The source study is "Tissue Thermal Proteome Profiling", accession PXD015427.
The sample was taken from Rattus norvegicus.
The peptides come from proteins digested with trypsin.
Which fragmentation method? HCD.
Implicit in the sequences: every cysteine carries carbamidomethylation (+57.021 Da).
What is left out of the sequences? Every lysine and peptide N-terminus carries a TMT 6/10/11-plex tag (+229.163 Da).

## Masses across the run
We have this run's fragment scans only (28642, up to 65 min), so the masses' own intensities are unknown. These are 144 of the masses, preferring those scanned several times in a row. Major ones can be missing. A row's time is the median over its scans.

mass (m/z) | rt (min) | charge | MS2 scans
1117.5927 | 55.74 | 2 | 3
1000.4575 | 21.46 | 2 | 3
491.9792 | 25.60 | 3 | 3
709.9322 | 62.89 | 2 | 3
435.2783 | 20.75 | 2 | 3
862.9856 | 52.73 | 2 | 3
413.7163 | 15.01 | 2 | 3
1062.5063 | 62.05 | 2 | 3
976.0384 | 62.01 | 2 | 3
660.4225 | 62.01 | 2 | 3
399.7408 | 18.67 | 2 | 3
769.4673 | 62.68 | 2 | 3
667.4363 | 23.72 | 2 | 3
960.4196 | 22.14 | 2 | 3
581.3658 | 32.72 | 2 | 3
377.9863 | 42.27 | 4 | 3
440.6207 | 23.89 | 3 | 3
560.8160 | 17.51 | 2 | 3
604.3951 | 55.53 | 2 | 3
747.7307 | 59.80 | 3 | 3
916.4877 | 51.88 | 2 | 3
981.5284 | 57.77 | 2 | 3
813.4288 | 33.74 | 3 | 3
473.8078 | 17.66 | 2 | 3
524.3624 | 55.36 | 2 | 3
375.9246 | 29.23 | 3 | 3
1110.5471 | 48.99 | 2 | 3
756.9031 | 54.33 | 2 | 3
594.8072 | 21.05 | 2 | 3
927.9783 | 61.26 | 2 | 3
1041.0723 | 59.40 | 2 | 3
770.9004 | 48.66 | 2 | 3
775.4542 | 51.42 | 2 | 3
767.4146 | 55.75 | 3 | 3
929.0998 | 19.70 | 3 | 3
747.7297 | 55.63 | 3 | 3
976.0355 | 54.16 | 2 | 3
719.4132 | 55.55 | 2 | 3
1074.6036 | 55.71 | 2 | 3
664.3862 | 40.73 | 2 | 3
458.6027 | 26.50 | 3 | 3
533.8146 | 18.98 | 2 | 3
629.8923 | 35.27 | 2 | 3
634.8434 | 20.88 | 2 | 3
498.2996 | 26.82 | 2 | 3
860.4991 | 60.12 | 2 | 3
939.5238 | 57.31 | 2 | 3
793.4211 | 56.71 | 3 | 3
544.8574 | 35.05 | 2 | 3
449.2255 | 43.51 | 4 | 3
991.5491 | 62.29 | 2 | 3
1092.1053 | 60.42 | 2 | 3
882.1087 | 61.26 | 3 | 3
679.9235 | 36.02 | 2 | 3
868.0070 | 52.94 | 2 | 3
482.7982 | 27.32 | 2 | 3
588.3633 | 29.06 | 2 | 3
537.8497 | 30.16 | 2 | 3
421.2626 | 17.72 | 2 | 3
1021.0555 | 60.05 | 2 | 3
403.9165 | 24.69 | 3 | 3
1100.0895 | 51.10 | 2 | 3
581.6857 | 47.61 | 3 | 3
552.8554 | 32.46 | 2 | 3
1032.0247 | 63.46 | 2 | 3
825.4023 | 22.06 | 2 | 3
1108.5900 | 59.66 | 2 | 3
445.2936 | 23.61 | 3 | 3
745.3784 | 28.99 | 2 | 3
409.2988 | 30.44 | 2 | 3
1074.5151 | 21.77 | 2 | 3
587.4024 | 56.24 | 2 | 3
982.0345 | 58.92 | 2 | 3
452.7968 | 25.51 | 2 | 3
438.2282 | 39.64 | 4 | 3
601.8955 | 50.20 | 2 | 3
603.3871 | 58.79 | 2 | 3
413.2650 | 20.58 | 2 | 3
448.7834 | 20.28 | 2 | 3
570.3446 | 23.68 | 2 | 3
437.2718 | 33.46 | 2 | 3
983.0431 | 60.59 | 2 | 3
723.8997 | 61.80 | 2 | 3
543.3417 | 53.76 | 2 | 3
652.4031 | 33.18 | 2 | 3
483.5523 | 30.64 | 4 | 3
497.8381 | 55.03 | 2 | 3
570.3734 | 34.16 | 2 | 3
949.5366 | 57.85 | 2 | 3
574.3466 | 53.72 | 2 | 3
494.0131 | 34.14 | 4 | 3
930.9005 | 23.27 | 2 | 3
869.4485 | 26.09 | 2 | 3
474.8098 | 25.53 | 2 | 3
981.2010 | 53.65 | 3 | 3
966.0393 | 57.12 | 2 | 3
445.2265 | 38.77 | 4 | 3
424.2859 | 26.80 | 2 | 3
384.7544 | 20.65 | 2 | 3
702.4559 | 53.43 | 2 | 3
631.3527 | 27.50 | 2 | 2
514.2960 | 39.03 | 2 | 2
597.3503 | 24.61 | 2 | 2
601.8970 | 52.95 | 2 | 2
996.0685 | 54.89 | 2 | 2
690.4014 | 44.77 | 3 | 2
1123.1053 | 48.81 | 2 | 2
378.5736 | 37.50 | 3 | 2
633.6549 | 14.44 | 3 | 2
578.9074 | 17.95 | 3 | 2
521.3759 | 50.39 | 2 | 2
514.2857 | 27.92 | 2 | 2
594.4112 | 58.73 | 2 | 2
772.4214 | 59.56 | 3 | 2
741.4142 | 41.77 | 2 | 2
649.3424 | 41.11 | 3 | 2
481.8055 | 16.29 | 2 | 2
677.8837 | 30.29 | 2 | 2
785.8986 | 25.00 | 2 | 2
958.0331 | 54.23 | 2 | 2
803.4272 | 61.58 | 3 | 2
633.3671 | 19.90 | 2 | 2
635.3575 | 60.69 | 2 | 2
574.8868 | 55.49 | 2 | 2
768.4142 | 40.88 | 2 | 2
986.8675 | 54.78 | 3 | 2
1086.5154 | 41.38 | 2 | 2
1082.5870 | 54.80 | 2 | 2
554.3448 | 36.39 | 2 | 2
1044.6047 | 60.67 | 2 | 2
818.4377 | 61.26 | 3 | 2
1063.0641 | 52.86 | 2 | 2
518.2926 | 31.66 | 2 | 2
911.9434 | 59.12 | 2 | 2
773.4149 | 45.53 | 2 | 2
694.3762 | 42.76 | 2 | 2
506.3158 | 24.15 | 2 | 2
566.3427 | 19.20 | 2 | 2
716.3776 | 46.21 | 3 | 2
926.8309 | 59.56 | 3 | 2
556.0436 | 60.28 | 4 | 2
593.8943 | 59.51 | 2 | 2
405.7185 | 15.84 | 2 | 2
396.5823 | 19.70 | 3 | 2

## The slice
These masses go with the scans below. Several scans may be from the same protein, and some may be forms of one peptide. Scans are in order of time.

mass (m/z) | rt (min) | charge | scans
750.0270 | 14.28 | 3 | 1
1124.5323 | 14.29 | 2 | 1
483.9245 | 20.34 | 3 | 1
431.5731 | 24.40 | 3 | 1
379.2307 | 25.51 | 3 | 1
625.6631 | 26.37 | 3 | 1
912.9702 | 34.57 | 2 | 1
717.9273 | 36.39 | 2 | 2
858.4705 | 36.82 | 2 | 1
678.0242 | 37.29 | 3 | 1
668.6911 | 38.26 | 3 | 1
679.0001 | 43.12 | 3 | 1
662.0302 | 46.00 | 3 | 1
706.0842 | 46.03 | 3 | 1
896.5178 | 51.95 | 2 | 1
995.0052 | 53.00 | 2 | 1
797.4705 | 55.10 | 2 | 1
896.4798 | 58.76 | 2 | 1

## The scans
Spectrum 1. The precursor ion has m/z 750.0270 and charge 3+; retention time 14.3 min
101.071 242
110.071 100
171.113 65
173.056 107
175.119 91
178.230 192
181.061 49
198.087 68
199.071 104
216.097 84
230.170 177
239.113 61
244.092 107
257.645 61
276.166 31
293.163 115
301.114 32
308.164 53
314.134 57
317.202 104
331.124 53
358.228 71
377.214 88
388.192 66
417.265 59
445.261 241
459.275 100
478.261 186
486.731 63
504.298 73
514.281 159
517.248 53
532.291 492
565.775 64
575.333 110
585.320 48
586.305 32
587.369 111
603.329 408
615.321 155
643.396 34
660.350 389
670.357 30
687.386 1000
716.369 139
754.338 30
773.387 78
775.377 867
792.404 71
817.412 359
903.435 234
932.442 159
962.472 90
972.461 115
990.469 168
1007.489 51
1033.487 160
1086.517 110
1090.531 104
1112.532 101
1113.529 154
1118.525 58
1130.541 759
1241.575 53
Peaks accounted for: 175.119 -> y(1) +R | 276.166 -> y(2) +T | 377.214 -> y(3) +T | 478.261 -> y(4) +T | 615.321 -> y(5) +H | 308.164 -> y(5)++ | 716.369 -> y(6) +T | 817.412 -> y(7) +T | 932.442 -> y(8) +D | 1033.487 -> y(9) +T | 517.248 -> y(9)++ | 1130.541 -> y(10) +P | 565.775 -> y(10)++ | 317.202 -> b(1) +S | 445.261 -> b(2) +Q | 532.291 -> b(3) +S | 603.329 -> b(4) +A | 660.350 -> b(5) +G | 775.377 -> b(6) +D | 903.435 -> b(7) +Q | 990.469 -> b(8) +S | 1118.525 -> b(9) +Q | 1112.532 -> y(10)-H2O | 1241.575 -> y(11)-NH3 | 514.281 -> b(3)-H2O | 585.320 -> b(4)-H2O | 586.305 -> b(4)-NH3 | 972.461 -> b(8)-H2O | 417.265 -> a(2) | 504.298 -> a(3) | 575.333 -> a(4) | 962.472 -> a(8) | 1090.531 -> a(9) | 173.056 -> int(GD) | 198.087 -> int(QS-H2O) | 216.097 -> int(QS) | 239.113 -> int(TH) | 244.092 -> int(DQ) | 301.114 -> int(GDQ) | 314.134 -> int(PTD) | 331.124 -> int(DQS) | 101.071 -> immonium Q | 110.071 -> immonium H | 230.170 -> whole tag
Interpretation: SQSAGDQSQPTDTTHTTTR
Assignment confidence: secure, 99%
Source protein: DnaJ (Hsp40) homolog, subfamily B, member 12 (Dnajb12, Q5FVC4)

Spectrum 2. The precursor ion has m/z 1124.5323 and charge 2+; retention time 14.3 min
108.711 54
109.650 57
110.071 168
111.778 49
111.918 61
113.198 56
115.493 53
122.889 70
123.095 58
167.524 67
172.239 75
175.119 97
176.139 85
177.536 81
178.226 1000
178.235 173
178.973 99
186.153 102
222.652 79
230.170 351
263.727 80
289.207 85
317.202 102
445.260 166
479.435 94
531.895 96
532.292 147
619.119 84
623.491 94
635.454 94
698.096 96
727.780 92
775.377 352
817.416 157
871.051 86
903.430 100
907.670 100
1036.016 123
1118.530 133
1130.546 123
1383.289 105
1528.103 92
Same neutral mass as scan 1, in a different charge state and at about the same time. The peaks in common include that scan's b(2), b(3), b(6), b(7), b(9), y(1), y(7) and y(10).
Peaks accounted for: 175.119 -> y(1) +R | 817.416 -> y(7) | 1130.546 -> y(10) +PTD | 317.202 -> b(1) +S | 445.260 -> b(2) +Q | 532.292 -> b(3) +S | 775.377 -> b(6) +AGD | 903.430 -> b(7) +Q | 1118.530 -> b(9) +SQ | 289.207 -> a(1) | 110.071 -> immonium H | 230.170 -> whole tag
Interpretation: SQSAGDQSQPTDTTHTTTR
Assignment confidence: probable, 90%
Source protein: DnaJ (Hsp40) homolog, subfamily B, member 12 (Dnajb12, Q5FVC4)

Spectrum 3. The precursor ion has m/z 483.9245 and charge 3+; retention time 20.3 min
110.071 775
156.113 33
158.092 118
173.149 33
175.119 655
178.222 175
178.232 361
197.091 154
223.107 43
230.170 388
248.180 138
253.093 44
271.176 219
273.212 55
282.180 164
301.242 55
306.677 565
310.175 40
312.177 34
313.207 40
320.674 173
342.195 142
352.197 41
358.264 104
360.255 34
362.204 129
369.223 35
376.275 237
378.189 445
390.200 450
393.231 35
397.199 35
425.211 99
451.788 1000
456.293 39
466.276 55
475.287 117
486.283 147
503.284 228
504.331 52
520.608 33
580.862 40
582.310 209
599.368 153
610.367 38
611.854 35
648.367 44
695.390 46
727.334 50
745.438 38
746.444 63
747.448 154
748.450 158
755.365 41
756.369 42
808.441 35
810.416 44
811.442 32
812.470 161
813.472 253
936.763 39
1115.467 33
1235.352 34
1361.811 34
Peaks accounted for: 175.119 -> y(1) +R | 312.177 -> y(2) +H | 582.310 -> y(5) +AQA | 695.390 -> y(6) +I | 810.416 -> y(7) +D | 390.200 -> b(1) +C | 503.284 -> b(2) +L | 320.674 -> b(3)++ +H | 755.365 -> b(4) +D | 378.189 -> b(4)++ | 158.092 -> y(1)-NH3 | 397.199 -> y(7)-NH3++ | 362.204 -> a(1) | 475.287 -> a(2) | 110.071 -> immonium H | 230.170 -> whole tag
Interpretation: CLHDIAQAHR
Assignment confidence: secure, 99%
Source protein: AKT1 substrate 1 (Proline-rich) (Predicted), isoform CRA_e (Akt1s1_predicted, A6JAT0)

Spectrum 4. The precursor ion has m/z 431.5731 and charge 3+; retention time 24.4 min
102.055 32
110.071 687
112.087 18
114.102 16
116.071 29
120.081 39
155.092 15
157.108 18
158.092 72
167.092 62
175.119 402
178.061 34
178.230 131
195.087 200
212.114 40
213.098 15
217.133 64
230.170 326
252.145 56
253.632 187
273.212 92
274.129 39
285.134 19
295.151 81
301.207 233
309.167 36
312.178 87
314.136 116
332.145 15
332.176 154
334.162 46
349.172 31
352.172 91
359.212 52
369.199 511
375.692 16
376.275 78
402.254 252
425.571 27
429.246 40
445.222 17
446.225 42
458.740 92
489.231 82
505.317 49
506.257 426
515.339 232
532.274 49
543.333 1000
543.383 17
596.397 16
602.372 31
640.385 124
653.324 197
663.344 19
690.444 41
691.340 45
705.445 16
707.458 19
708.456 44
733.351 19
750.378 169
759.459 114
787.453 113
Peaks accounted for: 175.119 -> y(1) +R | 312.178 -> y(2) +H | 369.199 -> y(3) +G | 506.257 -> y(4) +H | 253.632 -> y(4)++ | 653.324 -> y(5) +F | 750.378 -> y(6) +P | 375.692 -> y(6)++ | 301.207 -> b(1) +A | 543.333 -> b(3) +EL | 640.385 -> b(4) +P | 787.453 -> b(5) +F | 157.108 -> y(1)-H2O | 158.092 -> y(1)-NH3 | 295.151 -> y(2)-NH3 | 352.172 -> y(3)-NH3 | 489.231 -> y(4)-NH3 | 733.351 -> y(6)-NH3 | 273.212 -> a(1) | 402.254 -> a(2) | 515.339 -> a(3) | 759.459 -> a(5) | 425.571 -> precursor-H2O+++ | 167.092 -> int(HG-CO) | 195.087 -> int(HG) | 285.134 -> int(FH) | 332.145 -> int(HGH) | 102.055 -> immonium E | 110.071 -> immonium H | 112.087 -> immonium R-NH3 | 120.081 -> immonium F | 230.170 -> whole tag
Interpretation: AELPFHGHR
Assignment confidence: secure, 99%
Source protein: Haloacid dehalogenase-like hydrolase domain-containing 5 (Hdhd5, A0A8I6A520)

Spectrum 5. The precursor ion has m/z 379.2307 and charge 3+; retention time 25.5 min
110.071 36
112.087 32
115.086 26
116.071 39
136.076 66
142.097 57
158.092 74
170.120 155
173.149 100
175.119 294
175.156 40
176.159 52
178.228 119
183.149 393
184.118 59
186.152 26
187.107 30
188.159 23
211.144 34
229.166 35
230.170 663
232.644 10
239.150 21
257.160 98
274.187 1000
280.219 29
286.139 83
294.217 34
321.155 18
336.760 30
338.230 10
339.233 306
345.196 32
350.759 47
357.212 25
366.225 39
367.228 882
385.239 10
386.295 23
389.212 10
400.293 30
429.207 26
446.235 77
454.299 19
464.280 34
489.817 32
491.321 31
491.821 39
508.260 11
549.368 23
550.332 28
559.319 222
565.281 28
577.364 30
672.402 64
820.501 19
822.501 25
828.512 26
Peaks accounted for: 175.119 -> y(1) +R | 274.187 -> y(2) +V | 389.212 -> y(3) +D | 446.235 -> y(4) +G | 559.319 -> y(5) +I | 672.402 -> y(6) +I | 367.228 -> b(1) +H | 184.118 -> b(1)++ | 464.280 -> b(2) +P | 232.644 -> b(2)++ | 577.364 -> b(3) +I | 158.092 -> y(1)-NH3 | 257.160 -> y(2)-NH3 | 429.207 -> y(4)-NH3 | 339.233 -> a(1) | 549.368 -> a(3) | 183.149 -> int(PI-CO) | 211.144 -> int(PI) | 286.139 -> int(IGD) | 110.071 -> immonium H | 112.087 -> immonium R-NH3 | 230.170 -> whole tag
Interpretation: HPIIGDVR
Assignment confidence: secure, 99%
Source protein: 5-phosphohydroxy-L-lysine phospho-lyase (Phykpl, A0A8J8XD81)

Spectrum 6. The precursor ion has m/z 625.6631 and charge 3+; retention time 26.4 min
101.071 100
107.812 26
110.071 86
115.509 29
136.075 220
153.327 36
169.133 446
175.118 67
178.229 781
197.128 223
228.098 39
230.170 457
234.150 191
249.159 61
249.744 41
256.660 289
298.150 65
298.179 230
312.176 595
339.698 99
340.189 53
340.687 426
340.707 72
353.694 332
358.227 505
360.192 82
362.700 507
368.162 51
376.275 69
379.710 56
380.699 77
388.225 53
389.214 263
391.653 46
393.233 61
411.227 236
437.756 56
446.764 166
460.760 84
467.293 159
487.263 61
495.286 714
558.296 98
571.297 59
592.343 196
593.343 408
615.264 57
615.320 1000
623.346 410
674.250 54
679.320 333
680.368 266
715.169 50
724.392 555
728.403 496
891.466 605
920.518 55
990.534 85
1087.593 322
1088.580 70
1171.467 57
Peaks accounted for: 175.118 -> y(1) +R | 679.320 -> y(7) | 358.227 -> b(1) +Q | 495.286 -> b(2) +H | 623.346 -> b(3) +Q | 312.176 -> b(3)++ | 724.392 -> b(4) +T | 362.700 -> b(4)++ | 411.227 -> b(5)++ +P | 920.518 -> b(6) +V | 460.760 -> b(6)++ | 487.263 -> y(5)-CH4SO | 558.296 -> y(6)-CH4SO | 615.320 -> y(7)-CH4SO | 728.403 -> y(8)-CH4SO | 891.466 -> y(9)-CH4SO | 990.534 -> y(10)-CH4SO | 1087.593 -> y(11)-CH4SO | 353.694 -> b(4)-H2O++ | 467.293 -> a(2) | 360.192 -> int(PVY) | 101.071 -> immonium Q | 110.071 -> immonium H | 136.075 -> immonium Y | 230.170 -> whole tag
Interpretation: QHQTPVYLGATAGM(ox)R
Assignment confidence: secure, 99%
Source protein: Ectonucleoside triphosphate diphosphohydrolase 1 (Entpd1, P97687)

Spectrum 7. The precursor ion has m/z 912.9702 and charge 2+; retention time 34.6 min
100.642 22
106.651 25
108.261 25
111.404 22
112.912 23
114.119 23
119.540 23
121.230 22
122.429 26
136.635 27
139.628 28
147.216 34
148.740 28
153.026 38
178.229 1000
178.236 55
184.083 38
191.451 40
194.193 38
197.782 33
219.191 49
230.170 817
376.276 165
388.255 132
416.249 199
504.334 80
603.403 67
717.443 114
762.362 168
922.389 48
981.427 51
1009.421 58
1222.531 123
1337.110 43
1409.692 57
Peaks accounted for: 376.276 -> y(1) +K | 504.334 -> y(2) +Q | 603.403 -> y(3) +V | 717.443 -> y(4) +N | 1409.692 -> y(11) | 416.249 -> b(1) +W | 762.362 -> b(5) | 922.389 -> b(6) +C | 1009.421 -> b(7) +S | 1222.531 -> b(9) +VN | 388.255 -> a(1) | 981.427 -> a(7) | 230.170 -> whole tag
Interpretation: WSGSDCSVNVQK
Assignment confidence: secure, 99%
Source protein: Uncharacterized protein (ENSRNOG00000065059, A0A8I6AWY6)

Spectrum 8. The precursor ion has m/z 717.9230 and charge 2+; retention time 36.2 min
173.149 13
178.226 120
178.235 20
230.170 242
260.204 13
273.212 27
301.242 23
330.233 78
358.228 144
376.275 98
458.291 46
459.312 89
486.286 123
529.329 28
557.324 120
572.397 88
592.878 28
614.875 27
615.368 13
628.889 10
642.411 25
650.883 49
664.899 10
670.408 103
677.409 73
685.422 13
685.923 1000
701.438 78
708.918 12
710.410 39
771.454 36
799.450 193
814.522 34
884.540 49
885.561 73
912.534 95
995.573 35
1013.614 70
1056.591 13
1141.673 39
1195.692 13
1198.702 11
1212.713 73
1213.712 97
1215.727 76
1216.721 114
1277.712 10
Peaks accounted for: 376.275 -> y(1) +K | 358.228 -> b(1) +Q | 486.286 -> b(2) +Q | 557.324 -> b(3) +A | 670.408 -> b(4) +L | 799.450 -> b(5) +E | 912.534 -> b(6) +L | 459.312 -> y(2)-CH4SO | 572.397 -> y(3)-CH4SO | 701.438 -> y(4)-CH4SO | 814.522 -> y(5)-CH4SO | 885.561 -> y(6)-CH4SO | 1013.614 -> y(7)-CH4SO | 995.573 -> b(7)-CH4SO | 330.233 -> a(1) | 458.291 -> a(2) | 529.329 -> a(3) | 642.411 -> a(4) | 771.454 -> a(5) | 884.540 -> a(6) | 685.923 -> precursor-CH4SO++ | 708.918 -> precursor-H2O++ | 230.170 -> whole tag
Interpretation: QQALELM(ox)K
Assignment confidence: secure, 99%
Source protein: Biotinidase (Btd, Q5FVF9)

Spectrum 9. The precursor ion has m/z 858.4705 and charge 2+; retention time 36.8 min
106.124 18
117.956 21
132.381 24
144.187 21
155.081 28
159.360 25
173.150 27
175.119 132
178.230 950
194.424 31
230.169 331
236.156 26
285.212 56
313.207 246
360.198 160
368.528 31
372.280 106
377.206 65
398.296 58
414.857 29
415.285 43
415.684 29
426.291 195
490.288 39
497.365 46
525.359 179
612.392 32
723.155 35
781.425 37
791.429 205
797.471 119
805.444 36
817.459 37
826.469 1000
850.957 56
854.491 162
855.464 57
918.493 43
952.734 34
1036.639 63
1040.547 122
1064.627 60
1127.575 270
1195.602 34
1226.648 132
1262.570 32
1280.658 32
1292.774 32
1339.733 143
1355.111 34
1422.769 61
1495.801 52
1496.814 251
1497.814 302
Peaks accounted for: 175.119 -> y(1) +R | 360.198 -> y(3) +NA | 855.464 -> y(8) | 1040.547 -> y(10) +GQ | 1127.575 -> y(11) +S | 1226.648 -> y(12) +V | 1339.733 -> y(13) +L | 377.206 -> b(1) +M(ox) | 490.288 -> b(2) +L | 918.493 -> b(7) | 781.425 -> y(7)-NH3 | 426.291 -> b(2)-CH4SO | 525.359 -> b(3)-CH4SO | 612.392 -> b(4)-CH4SO | 797.471 -> b(6)-CH4SO | 854.491 -> b(7)-CH4SO | 1064.627 -> b(9)-CH4SO | 826.469 -> precursor-CH4SO++ | 230.169 -> whole tag
Interpretation: M(ox)LVSGQGPLVENAR
Assignment confidence: secure, 99%
Source protein: Haloacid dehalogenase-like hydrolase domain-containing 5 (Hdhd5, A0A8I6A520)

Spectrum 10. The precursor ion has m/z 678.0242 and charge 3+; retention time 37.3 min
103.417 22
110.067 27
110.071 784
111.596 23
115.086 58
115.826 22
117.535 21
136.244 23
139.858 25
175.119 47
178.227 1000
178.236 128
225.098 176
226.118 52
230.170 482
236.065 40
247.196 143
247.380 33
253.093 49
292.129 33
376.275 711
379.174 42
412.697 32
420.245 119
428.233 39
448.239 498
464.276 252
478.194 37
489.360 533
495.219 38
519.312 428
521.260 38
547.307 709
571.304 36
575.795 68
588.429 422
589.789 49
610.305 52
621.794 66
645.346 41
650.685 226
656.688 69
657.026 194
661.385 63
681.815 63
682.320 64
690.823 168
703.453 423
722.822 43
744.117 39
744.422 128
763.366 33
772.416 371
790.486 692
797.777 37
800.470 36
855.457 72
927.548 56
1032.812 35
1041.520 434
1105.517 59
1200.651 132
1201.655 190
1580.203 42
Peaks accounted for: 376.275 -> y(1) +K | 489.360 -> y(2) +L | 588.429 -> y(3) +V | 703.453 -> y(4) +D | 790.486 -> y(5) +S | 927.548 -> y(6) +H | 464.276 -> y(6)++ | 448.239 -> b(1) +W(diox) | 547.307 -> b(2) +V | 772.416 -> b(4) +PQ | 1105.517 -> b(7) +M(ox)AD | 621.794 -> b(8)++ +H | 722.822 -> b(10)++ +SD | 855.457 -> b(5)-CH4SO | 1041.520 -> b(7)-CH4SO | 420.245 -> a(1) | 519.312 -> a(2) | 744.422 -> a(4) | 656.688 -> precursor-CH4SO+++ | 225.098 -> int(HS) | 226.118 -> int(PQ) | 253.093 -> int(DH) | 110.071 -> immonium H | 230.170 -> whole tag
Interpretation: W(diox)VPQM(ox)ADHSDVLK
Assignment confidence: probable, 90%
Source protein: Hydroxymethylglutaryl-CoA lyase, mitochondrial (Hmgcl, P97519)

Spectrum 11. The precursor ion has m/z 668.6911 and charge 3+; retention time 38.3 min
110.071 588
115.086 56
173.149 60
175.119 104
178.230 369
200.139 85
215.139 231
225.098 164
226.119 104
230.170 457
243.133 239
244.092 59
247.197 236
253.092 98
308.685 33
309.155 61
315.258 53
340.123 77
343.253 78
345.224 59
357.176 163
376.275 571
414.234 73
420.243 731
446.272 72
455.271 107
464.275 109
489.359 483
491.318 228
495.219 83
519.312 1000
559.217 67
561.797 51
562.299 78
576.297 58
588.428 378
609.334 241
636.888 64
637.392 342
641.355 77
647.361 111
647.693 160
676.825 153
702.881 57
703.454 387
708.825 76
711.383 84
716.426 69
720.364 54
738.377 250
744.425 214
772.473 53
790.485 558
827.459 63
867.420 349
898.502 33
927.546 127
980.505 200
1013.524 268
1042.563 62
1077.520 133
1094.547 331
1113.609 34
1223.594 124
Compared with scan 10, this peptide measures about 28.00 Da lighter. The peaks in common include that scan's y(1), y(2), y(3), y(4), y(5), y(6) and y(6)++. Shifted by that mass, divided by the ion's charge: that scan's b(1) to 420.243, b(2) to 519.312, b(4) to 744.425, b(7) to 1077.520, b(10)++ to 708.825.
Peaks accounted for: 376.275 -> y(1) +K | 489.359 -> y(2) +L | 588.428 -> y(3) +V | 703.454 -> y(4) +D | 790.485 -> y(5) +S | 927.546 -> y(6) +H | 464.275 -> y(6)++ | 1042.563 -> y(7) +D | 1113.609 -> y(8) +A | 420.243 -> b(1) +W(kyn) | 519.312 -> b(2) +V | 744.425 -> b(4) +PQ | 1077.520 -> b(7) +M(ox)AD | 708.825 -> b(10)++ +HSD | 772.473 -> y(5)-H2O | 455.271 -> y(6)-H2O++ | 827.459 -> b(5)-CH4SO | 898.502 -> b(6)-CH4SO | 1013.524 -> b(7)-CH4SO | 491.318 -> a(2) | 716.426 -> a(4) | 647.361 -> precursor-CH4SO+++ | 225.098 -> int(HS) | 226.119 -> int(PQ) | 253.092 -> int(DH) | 340.123 -> int(DHS) | 559.217 -> int(PQM(ox)AD) | 110.071 -> immonium H | 230.170 -> whole tag | 647.693 -> precursor-CH4SO+++ isotope
Interpretation: W(kyn)VPQM(ox)ADHSDVLK
Assignment confidence: probable, 90%
Source protein: Hydroxymethylglutaryl-CoA lyase, mitochondrial (Hmgcl, P97519)

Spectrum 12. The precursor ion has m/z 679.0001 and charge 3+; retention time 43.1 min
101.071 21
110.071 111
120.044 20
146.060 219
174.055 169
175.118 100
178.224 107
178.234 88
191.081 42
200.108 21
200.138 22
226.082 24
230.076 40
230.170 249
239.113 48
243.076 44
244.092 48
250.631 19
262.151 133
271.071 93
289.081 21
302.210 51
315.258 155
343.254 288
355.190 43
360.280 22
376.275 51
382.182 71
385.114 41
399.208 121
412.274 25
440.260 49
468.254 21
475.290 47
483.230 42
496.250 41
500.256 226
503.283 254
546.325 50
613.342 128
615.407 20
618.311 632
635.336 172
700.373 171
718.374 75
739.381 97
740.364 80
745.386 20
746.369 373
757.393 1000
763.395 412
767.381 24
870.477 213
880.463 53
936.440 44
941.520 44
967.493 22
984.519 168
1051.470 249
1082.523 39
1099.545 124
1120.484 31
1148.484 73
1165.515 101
Peaks accounted for: 175.118 -> y(1) +R | 262.151 -> y(2) +S | 399.208 -> y(3) +H | 200.108 -> y(3)++ | 500.256 -> y(4) +T | 250.631 -> y(4)++ | 613.342 -> y(5) +L | 700.373 -> y(6) +S | 757.393 -> y(7) +G | 870.477 -> y(8) +L | 984.519 -> y(9) +N | 1099.545 -> y(10) +D | 343.254 -> b(1) +I | 503.283 -> b(2) +C | 618.311 -> b(3) +D | 746.369 -> b(4) +Q | 936.440 -> b(5) +W(kyn) | 1051.470 -> b(6) +D | 1165.515 -> b(7) +N | 382.182 -> y(3)-NH3 | 483.230 -> y(4)-NH3 | 739.381 -> y(7)-H2O | 740.364 -> y(7)-NH3 | 967.493 -> y(9)-NH3 | 1082.523 -> y(10)-NH3 | 1148.484 -> b(7)-NH3 | 315.258 -> a(1) | 475.290 -> a(2) | 718.374 -> a(4) | 230.076 -> int(DN) | 239.113 -> int(TH) | 244.092 -> int(DQ) | 101.071 -> immonium Q | 110.071 -> immonium H | 230.170 -> whole tag
Interpretation: ICDQW(kyn)DNLGSLTHSR
Assignment confidence: probable, 90%
Source protein: Alpha-actinin-4 (Actn4, Q9QXQ0)

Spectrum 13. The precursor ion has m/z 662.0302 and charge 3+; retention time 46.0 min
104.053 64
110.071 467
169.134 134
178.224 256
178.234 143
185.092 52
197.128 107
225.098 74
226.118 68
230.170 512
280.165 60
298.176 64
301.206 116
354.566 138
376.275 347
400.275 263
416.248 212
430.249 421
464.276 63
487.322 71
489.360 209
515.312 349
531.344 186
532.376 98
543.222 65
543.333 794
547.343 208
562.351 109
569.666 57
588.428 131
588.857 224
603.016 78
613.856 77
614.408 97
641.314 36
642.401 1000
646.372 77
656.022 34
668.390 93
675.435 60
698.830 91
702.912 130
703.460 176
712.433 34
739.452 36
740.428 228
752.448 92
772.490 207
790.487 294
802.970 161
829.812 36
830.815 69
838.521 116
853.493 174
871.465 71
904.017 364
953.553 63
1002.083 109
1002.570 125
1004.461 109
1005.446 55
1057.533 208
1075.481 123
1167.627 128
Relative to scan 11, the neutral mass is about 19.98 Da lighter. Shared peaks include that scan's y(1), y(2), y(3), y(4), y(5) and y(6)++. Moved by the same mass, divided by the ion's charge: that scan's b(7) to 1057.533, b(10)++ to 698.830.
Peaks accounted for: 376.275 -> y(1) +K | 489.360 -> y(2) +L | 588.428 -> y(3) +V | 703.460 -> y(4) +D | 790.487 -> y(5) +S | 464.276 -> y(6)++ +H | 416.248 -> b(1) +W | 515.312 -> b(2) +V | 740.428 -> b(4) +PQ | 871.465 -> b(5) +M | 1057.533 -> b(7) +AD | 641.314 -> b(9)++ +HS | 698.830 -> b(10)++ +D | 487.322 -> a(2) | 712.433 -> a(4) | 656.022 -> precursor-H2O+++ | 543.222 -> int(PQMAD) | 104.053 -> immonium M | 110.071 -> immonium H | 230.170 -> whole tag
Interpretation: WVPQMADHSDVLK
Assignment confidence: secure, 99%
Source protein: Hydroxymethylglutaryl-CoA lyase, mitochondrial (Hmgcl, P97519)
Looks chimeric with: AEIVPVTTTVLDDKGDRK [z=4] - 430.249 -> b(2) | 532.376 -> y(2) | 543.333 -> b(3) | 642.401 -> b(4) | 739.452 -> b(5) | 838.521 -> b(6)

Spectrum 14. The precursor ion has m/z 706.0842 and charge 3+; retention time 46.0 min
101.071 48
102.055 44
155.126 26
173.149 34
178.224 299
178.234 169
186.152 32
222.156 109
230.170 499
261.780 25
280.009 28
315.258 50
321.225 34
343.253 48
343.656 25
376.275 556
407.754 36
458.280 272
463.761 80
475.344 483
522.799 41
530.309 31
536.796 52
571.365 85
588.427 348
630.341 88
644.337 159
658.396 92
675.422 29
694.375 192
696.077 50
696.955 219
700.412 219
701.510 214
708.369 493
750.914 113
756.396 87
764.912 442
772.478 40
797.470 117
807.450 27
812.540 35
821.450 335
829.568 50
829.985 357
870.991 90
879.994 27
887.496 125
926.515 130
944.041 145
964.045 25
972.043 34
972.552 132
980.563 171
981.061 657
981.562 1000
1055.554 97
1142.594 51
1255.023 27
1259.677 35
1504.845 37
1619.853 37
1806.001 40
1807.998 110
Peaks accounted for: 376.275 -> y(1) +K | 475.344 -> y(2) +V | 588.427 -> y(3) +L | 701.510 -> y(4) +L | 829.568 -> y(5) +Q | 829.985 -> y(12)++ | 887.496 -> y(13)++ +D | 343.253 -> b(1) +L | 458.280 -> b(2) +D | 571.365 -> b(3) +I | 658.396 -> b(4) +S | 407.754 -> b(5)++ +R | 536.796 -> b(7)++ +EE | 644.337 -> b(9)++ +SQ | 708.369 -> b(10)++ +Q | 764.912 -> b(11)++ +L | 821.450 -> b(12)++ +L | 870.991 -> b(13)++ +V | 812.540 -> y(5)-NH3 | 797.470 -> b(5)-NH3 | 926.515 -> b(6)-NH3 | 463.761 -> b(6)-NH3++ | 1055.554 -> b(7)-NH3 | 1142.594 -> b(8)-NH3 | 756.396 -> b(11)-NH3++ | 315.258 -> a(1) | 700.412 -> precursor-NH3+++ | 101.071 -> immonium Q | 102.055 -> immonium E | 230.170 -> whole tag
Interpretation: LDISREESQQLLVK
Assignment confidence: secure, 99%
Source protein: EF-hand calcium binding domain 6 (Efcab6, A0A8I6GEK3)

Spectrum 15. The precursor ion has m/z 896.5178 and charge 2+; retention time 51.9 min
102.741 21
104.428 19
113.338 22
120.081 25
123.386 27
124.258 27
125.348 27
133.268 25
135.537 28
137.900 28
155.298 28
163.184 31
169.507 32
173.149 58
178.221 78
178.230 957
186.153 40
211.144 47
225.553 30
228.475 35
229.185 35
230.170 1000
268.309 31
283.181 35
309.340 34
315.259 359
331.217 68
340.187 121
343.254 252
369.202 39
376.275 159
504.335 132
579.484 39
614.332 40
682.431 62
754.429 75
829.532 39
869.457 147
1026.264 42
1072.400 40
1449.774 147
Peaks accounted for: 376.275 -> y(1) +K | 504.335 -> y(2) +Q | 754.429 -> y(4) +SY | 869.457 -> y(5) +D | 1449.774 -> y(10) | 343.254 -> b(1) +L | 682.431 -> b(4) +PIE | 315.259 -> a(1) | 340.187 -> int(PIE) | 230.170 -> whole tag
Interpretation: LPIELQDSYQK
Assignment confidence: secure, 99%
Source protein: Pyridoxal phosphate phosphatase PHOSPHO2 (Phospho2, Q66HC4)

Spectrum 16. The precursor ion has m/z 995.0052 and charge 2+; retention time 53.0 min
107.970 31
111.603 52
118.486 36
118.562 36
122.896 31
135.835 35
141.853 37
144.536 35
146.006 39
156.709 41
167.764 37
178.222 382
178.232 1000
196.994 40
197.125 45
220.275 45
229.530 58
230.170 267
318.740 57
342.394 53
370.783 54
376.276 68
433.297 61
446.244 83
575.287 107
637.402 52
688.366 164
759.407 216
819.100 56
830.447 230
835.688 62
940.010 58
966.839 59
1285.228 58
Peaks accounted for: 376.276 -> y(1) +K | 446.244 -> b(2) +TD | 575.287 -> b(3) +E | 688.366 -> b(4) +I | 759.407 -> b(5) +A | 830.447 -> b(6) +A | 230.170 -> whole tag
Interpretation: TDEIAAYLAECM(ox)K
Assignment confidence: secure, 99%
Source protein: Ectonucleoside triphosphate diphosphohydrolase 1 (Entpd1, P97687)

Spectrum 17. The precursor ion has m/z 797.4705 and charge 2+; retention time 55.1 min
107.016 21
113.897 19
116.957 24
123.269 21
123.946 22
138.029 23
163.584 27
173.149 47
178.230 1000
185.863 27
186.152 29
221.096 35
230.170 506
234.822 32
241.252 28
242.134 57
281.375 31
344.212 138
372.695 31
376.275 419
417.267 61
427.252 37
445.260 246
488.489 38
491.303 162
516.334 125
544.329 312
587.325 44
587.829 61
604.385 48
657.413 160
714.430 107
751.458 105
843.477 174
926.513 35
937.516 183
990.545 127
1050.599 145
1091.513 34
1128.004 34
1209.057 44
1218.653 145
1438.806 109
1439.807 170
Peaks accounted for: 376.275 -> y(1) +K | 491.303 -> y(2) +D | 604.385 -> y(3) +I | 751.458 -> y(4) +F | 937.516 -> y(6) +GE | 1050.599 -> y(7) +L | 344.212 -> b(1) +N | 445.260 -> b(2) +T | 544.329 -> b(3) +V | 657.413 -> b(4) +L | 714.430 -> b(5) +G | 843.477 -> b(6) +E | 990.545 -> b(7) +F | 1218.653 -> b(9) +ID | 427.252 -> b(2)-H2O | 417.267 -> a(2) | 516.334 -> a(3) | 230.170 -> whole tag
Interpretation: NTVLGEFIDK
Assignment confidence: probable, 90%
Source protein: Pyridoxal phosphate phosphatase PHOSPHO2 (Phospho2, Q66HC4)

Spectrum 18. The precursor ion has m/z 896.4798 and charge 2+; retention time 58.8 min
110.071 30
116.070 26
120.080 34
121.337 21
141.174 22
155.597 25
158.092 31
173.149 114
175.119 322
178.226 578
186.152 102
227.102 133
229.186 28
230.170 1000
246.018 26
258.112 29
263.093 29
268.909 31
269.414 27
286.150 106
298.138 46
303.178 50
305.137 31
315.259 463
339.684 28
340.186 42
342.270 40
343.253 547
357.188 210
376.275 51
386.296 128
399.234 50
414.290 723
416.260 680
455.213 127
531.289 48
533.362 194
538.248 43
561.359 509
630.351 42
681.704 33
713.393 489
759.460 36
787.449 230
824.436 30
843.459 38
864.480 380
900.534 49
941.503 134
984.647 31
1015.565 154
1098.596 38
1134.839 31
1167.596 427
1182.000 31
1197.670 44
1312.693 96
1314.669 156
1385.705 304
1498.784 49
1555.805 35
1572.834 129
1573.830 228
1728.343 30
Peaks accounted for: 175.119 -> y(1) +R | 303.178 -> y(2) +Q | 416.260 -> y(3) +L | 531.289 -> y(4) +D | 630.351 -> y(5) +V | 343.253 -> b(1) +I | 414.290 -> b(2) +A | 561.359 -> b(3) +F | 787.449 -> b(5) +PE | 900.534 -> b(6) +L | 1015.565 -> b(7) +D | 158.092 -> y(1)-NH3 | 286.150 -> y(2)-NH3 | 399.234 -> y(3)-NH3 | 713.393 -> y(6)-CH4SO | 941.503 -> y(8)-CH4SO | 1167.596 -> y(10)-CH4SO | 1314.669 -> y(11)-CH4SO | 1385.705 -> y(12)-CH4SO | 1098.596 -> b(8)-CH4SO | 1197.670 -> b(9)-CH4SO | 1312.693 -> b(10)-CH4SO | 315.259 -> a(1) | 386.296 -> a(2) | 533.362 -> a(3) | 759.460 -> a(5) | 864.480 -> precursor-CH4SO++ | 227.102 -> int(PE) | 340.186 -> int(PEL) | 455.213 -> int(PELD) | 120.080 -> immonium F | 230.170 -> whole tag
Interpretation: IAFPELDM(ox)VDLQR
Assignment confidence: secure, 99%
Source protein: Haloacid dehalogenase-like hydrolase domain-containing 5 (Hdhd5, A0A8I6A520)

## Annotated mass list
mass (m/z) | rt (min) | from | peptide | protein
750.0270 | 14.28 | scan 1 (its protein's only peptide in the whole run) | SQSAGDQSQPTDTTHTTTR | Dnajb12 (rests on one peptide)
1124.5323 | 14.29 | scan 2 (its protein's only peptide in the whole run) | SQSAGDQSQPTDTTHTTTR | Dnajb12 (rests on one peptide)
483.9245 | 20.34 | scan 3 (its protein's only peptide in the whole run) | CLHDIAQAHR | AKT1 substrate 1 (Proline-rich) (Predicted), isoform CRA_e (A6JAT0) (rests on one peptide)
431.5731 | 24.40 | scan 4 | AELPFHGHR | Hdhd5
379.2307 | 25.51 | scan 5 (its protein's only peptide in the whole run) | HPIIGDVR | Phykpl (rests on one peptide)
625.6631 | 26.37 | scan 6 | QHQTPVYLGATAGM(ox)R | Entpd1
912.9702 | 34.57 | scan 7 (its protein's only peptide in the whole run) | WSGSDCSVNVQK | Uncharacterized protein (A0A8I6AWY6) (rests on one peptide)
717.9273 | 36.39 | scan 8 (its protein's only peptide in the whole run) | QQALELM(ox)K | Btd (rests on one peptide)
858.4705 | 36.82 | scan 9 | M(ox)LVSGQGPLVENAR | Hdhd5
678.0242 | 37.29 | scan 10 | W(diox)VPQM(ox)ADHSDVLK | Hmgcl
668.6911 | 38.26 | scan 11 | W(kyn)VPQM(ox)ADHSDVLK | Hmgcl
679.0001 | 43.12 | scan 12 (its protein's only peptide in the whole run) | ICDQW(kyn)DNLGSLTHSR | Actn4 (rests on one peptide)
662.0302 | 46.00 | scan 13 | WVPQMADHSDVLK | Hmgcl
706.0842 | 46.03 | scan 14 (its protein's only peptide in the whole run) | LDISREESQQLLVK | Efcab6 (rests on one peptide)
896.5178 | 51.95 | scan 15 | LPIELQDSYQK | Phospho2
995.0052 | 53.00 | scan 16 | TDEIAAYLAECM(ox)K | Entpd1
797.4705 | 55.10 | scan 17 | NTVLGEFIDK | Phospho2
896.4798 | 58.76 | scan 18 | IAFPELDM(ox)VDLQR | Hdhd5

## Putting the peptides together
- Scans 4, 9 and 18: 3 peptides of Haloacid dehalogenase-like hydrolase domain-containing 5 (Hdhd5, A0A8I6A520). These scans cover residues 133-146, 161-173 and 379-387 of its 419 residues.
- Scans 6 and 16: 2 peptides of Ectonucleoside triphosphate diphosphohydrolase 1 (Entpd1, P97687). These scans cover residues 98-110 and 121-135 of its 511 residues.
- Scans 15 and 17: 2 peptides of Pyridoxal phosphate phosphatase PHOSPHO2 (Phospho2, Q66HC4). These scans cover residues 31-41 and 154-163 of its 241 residues.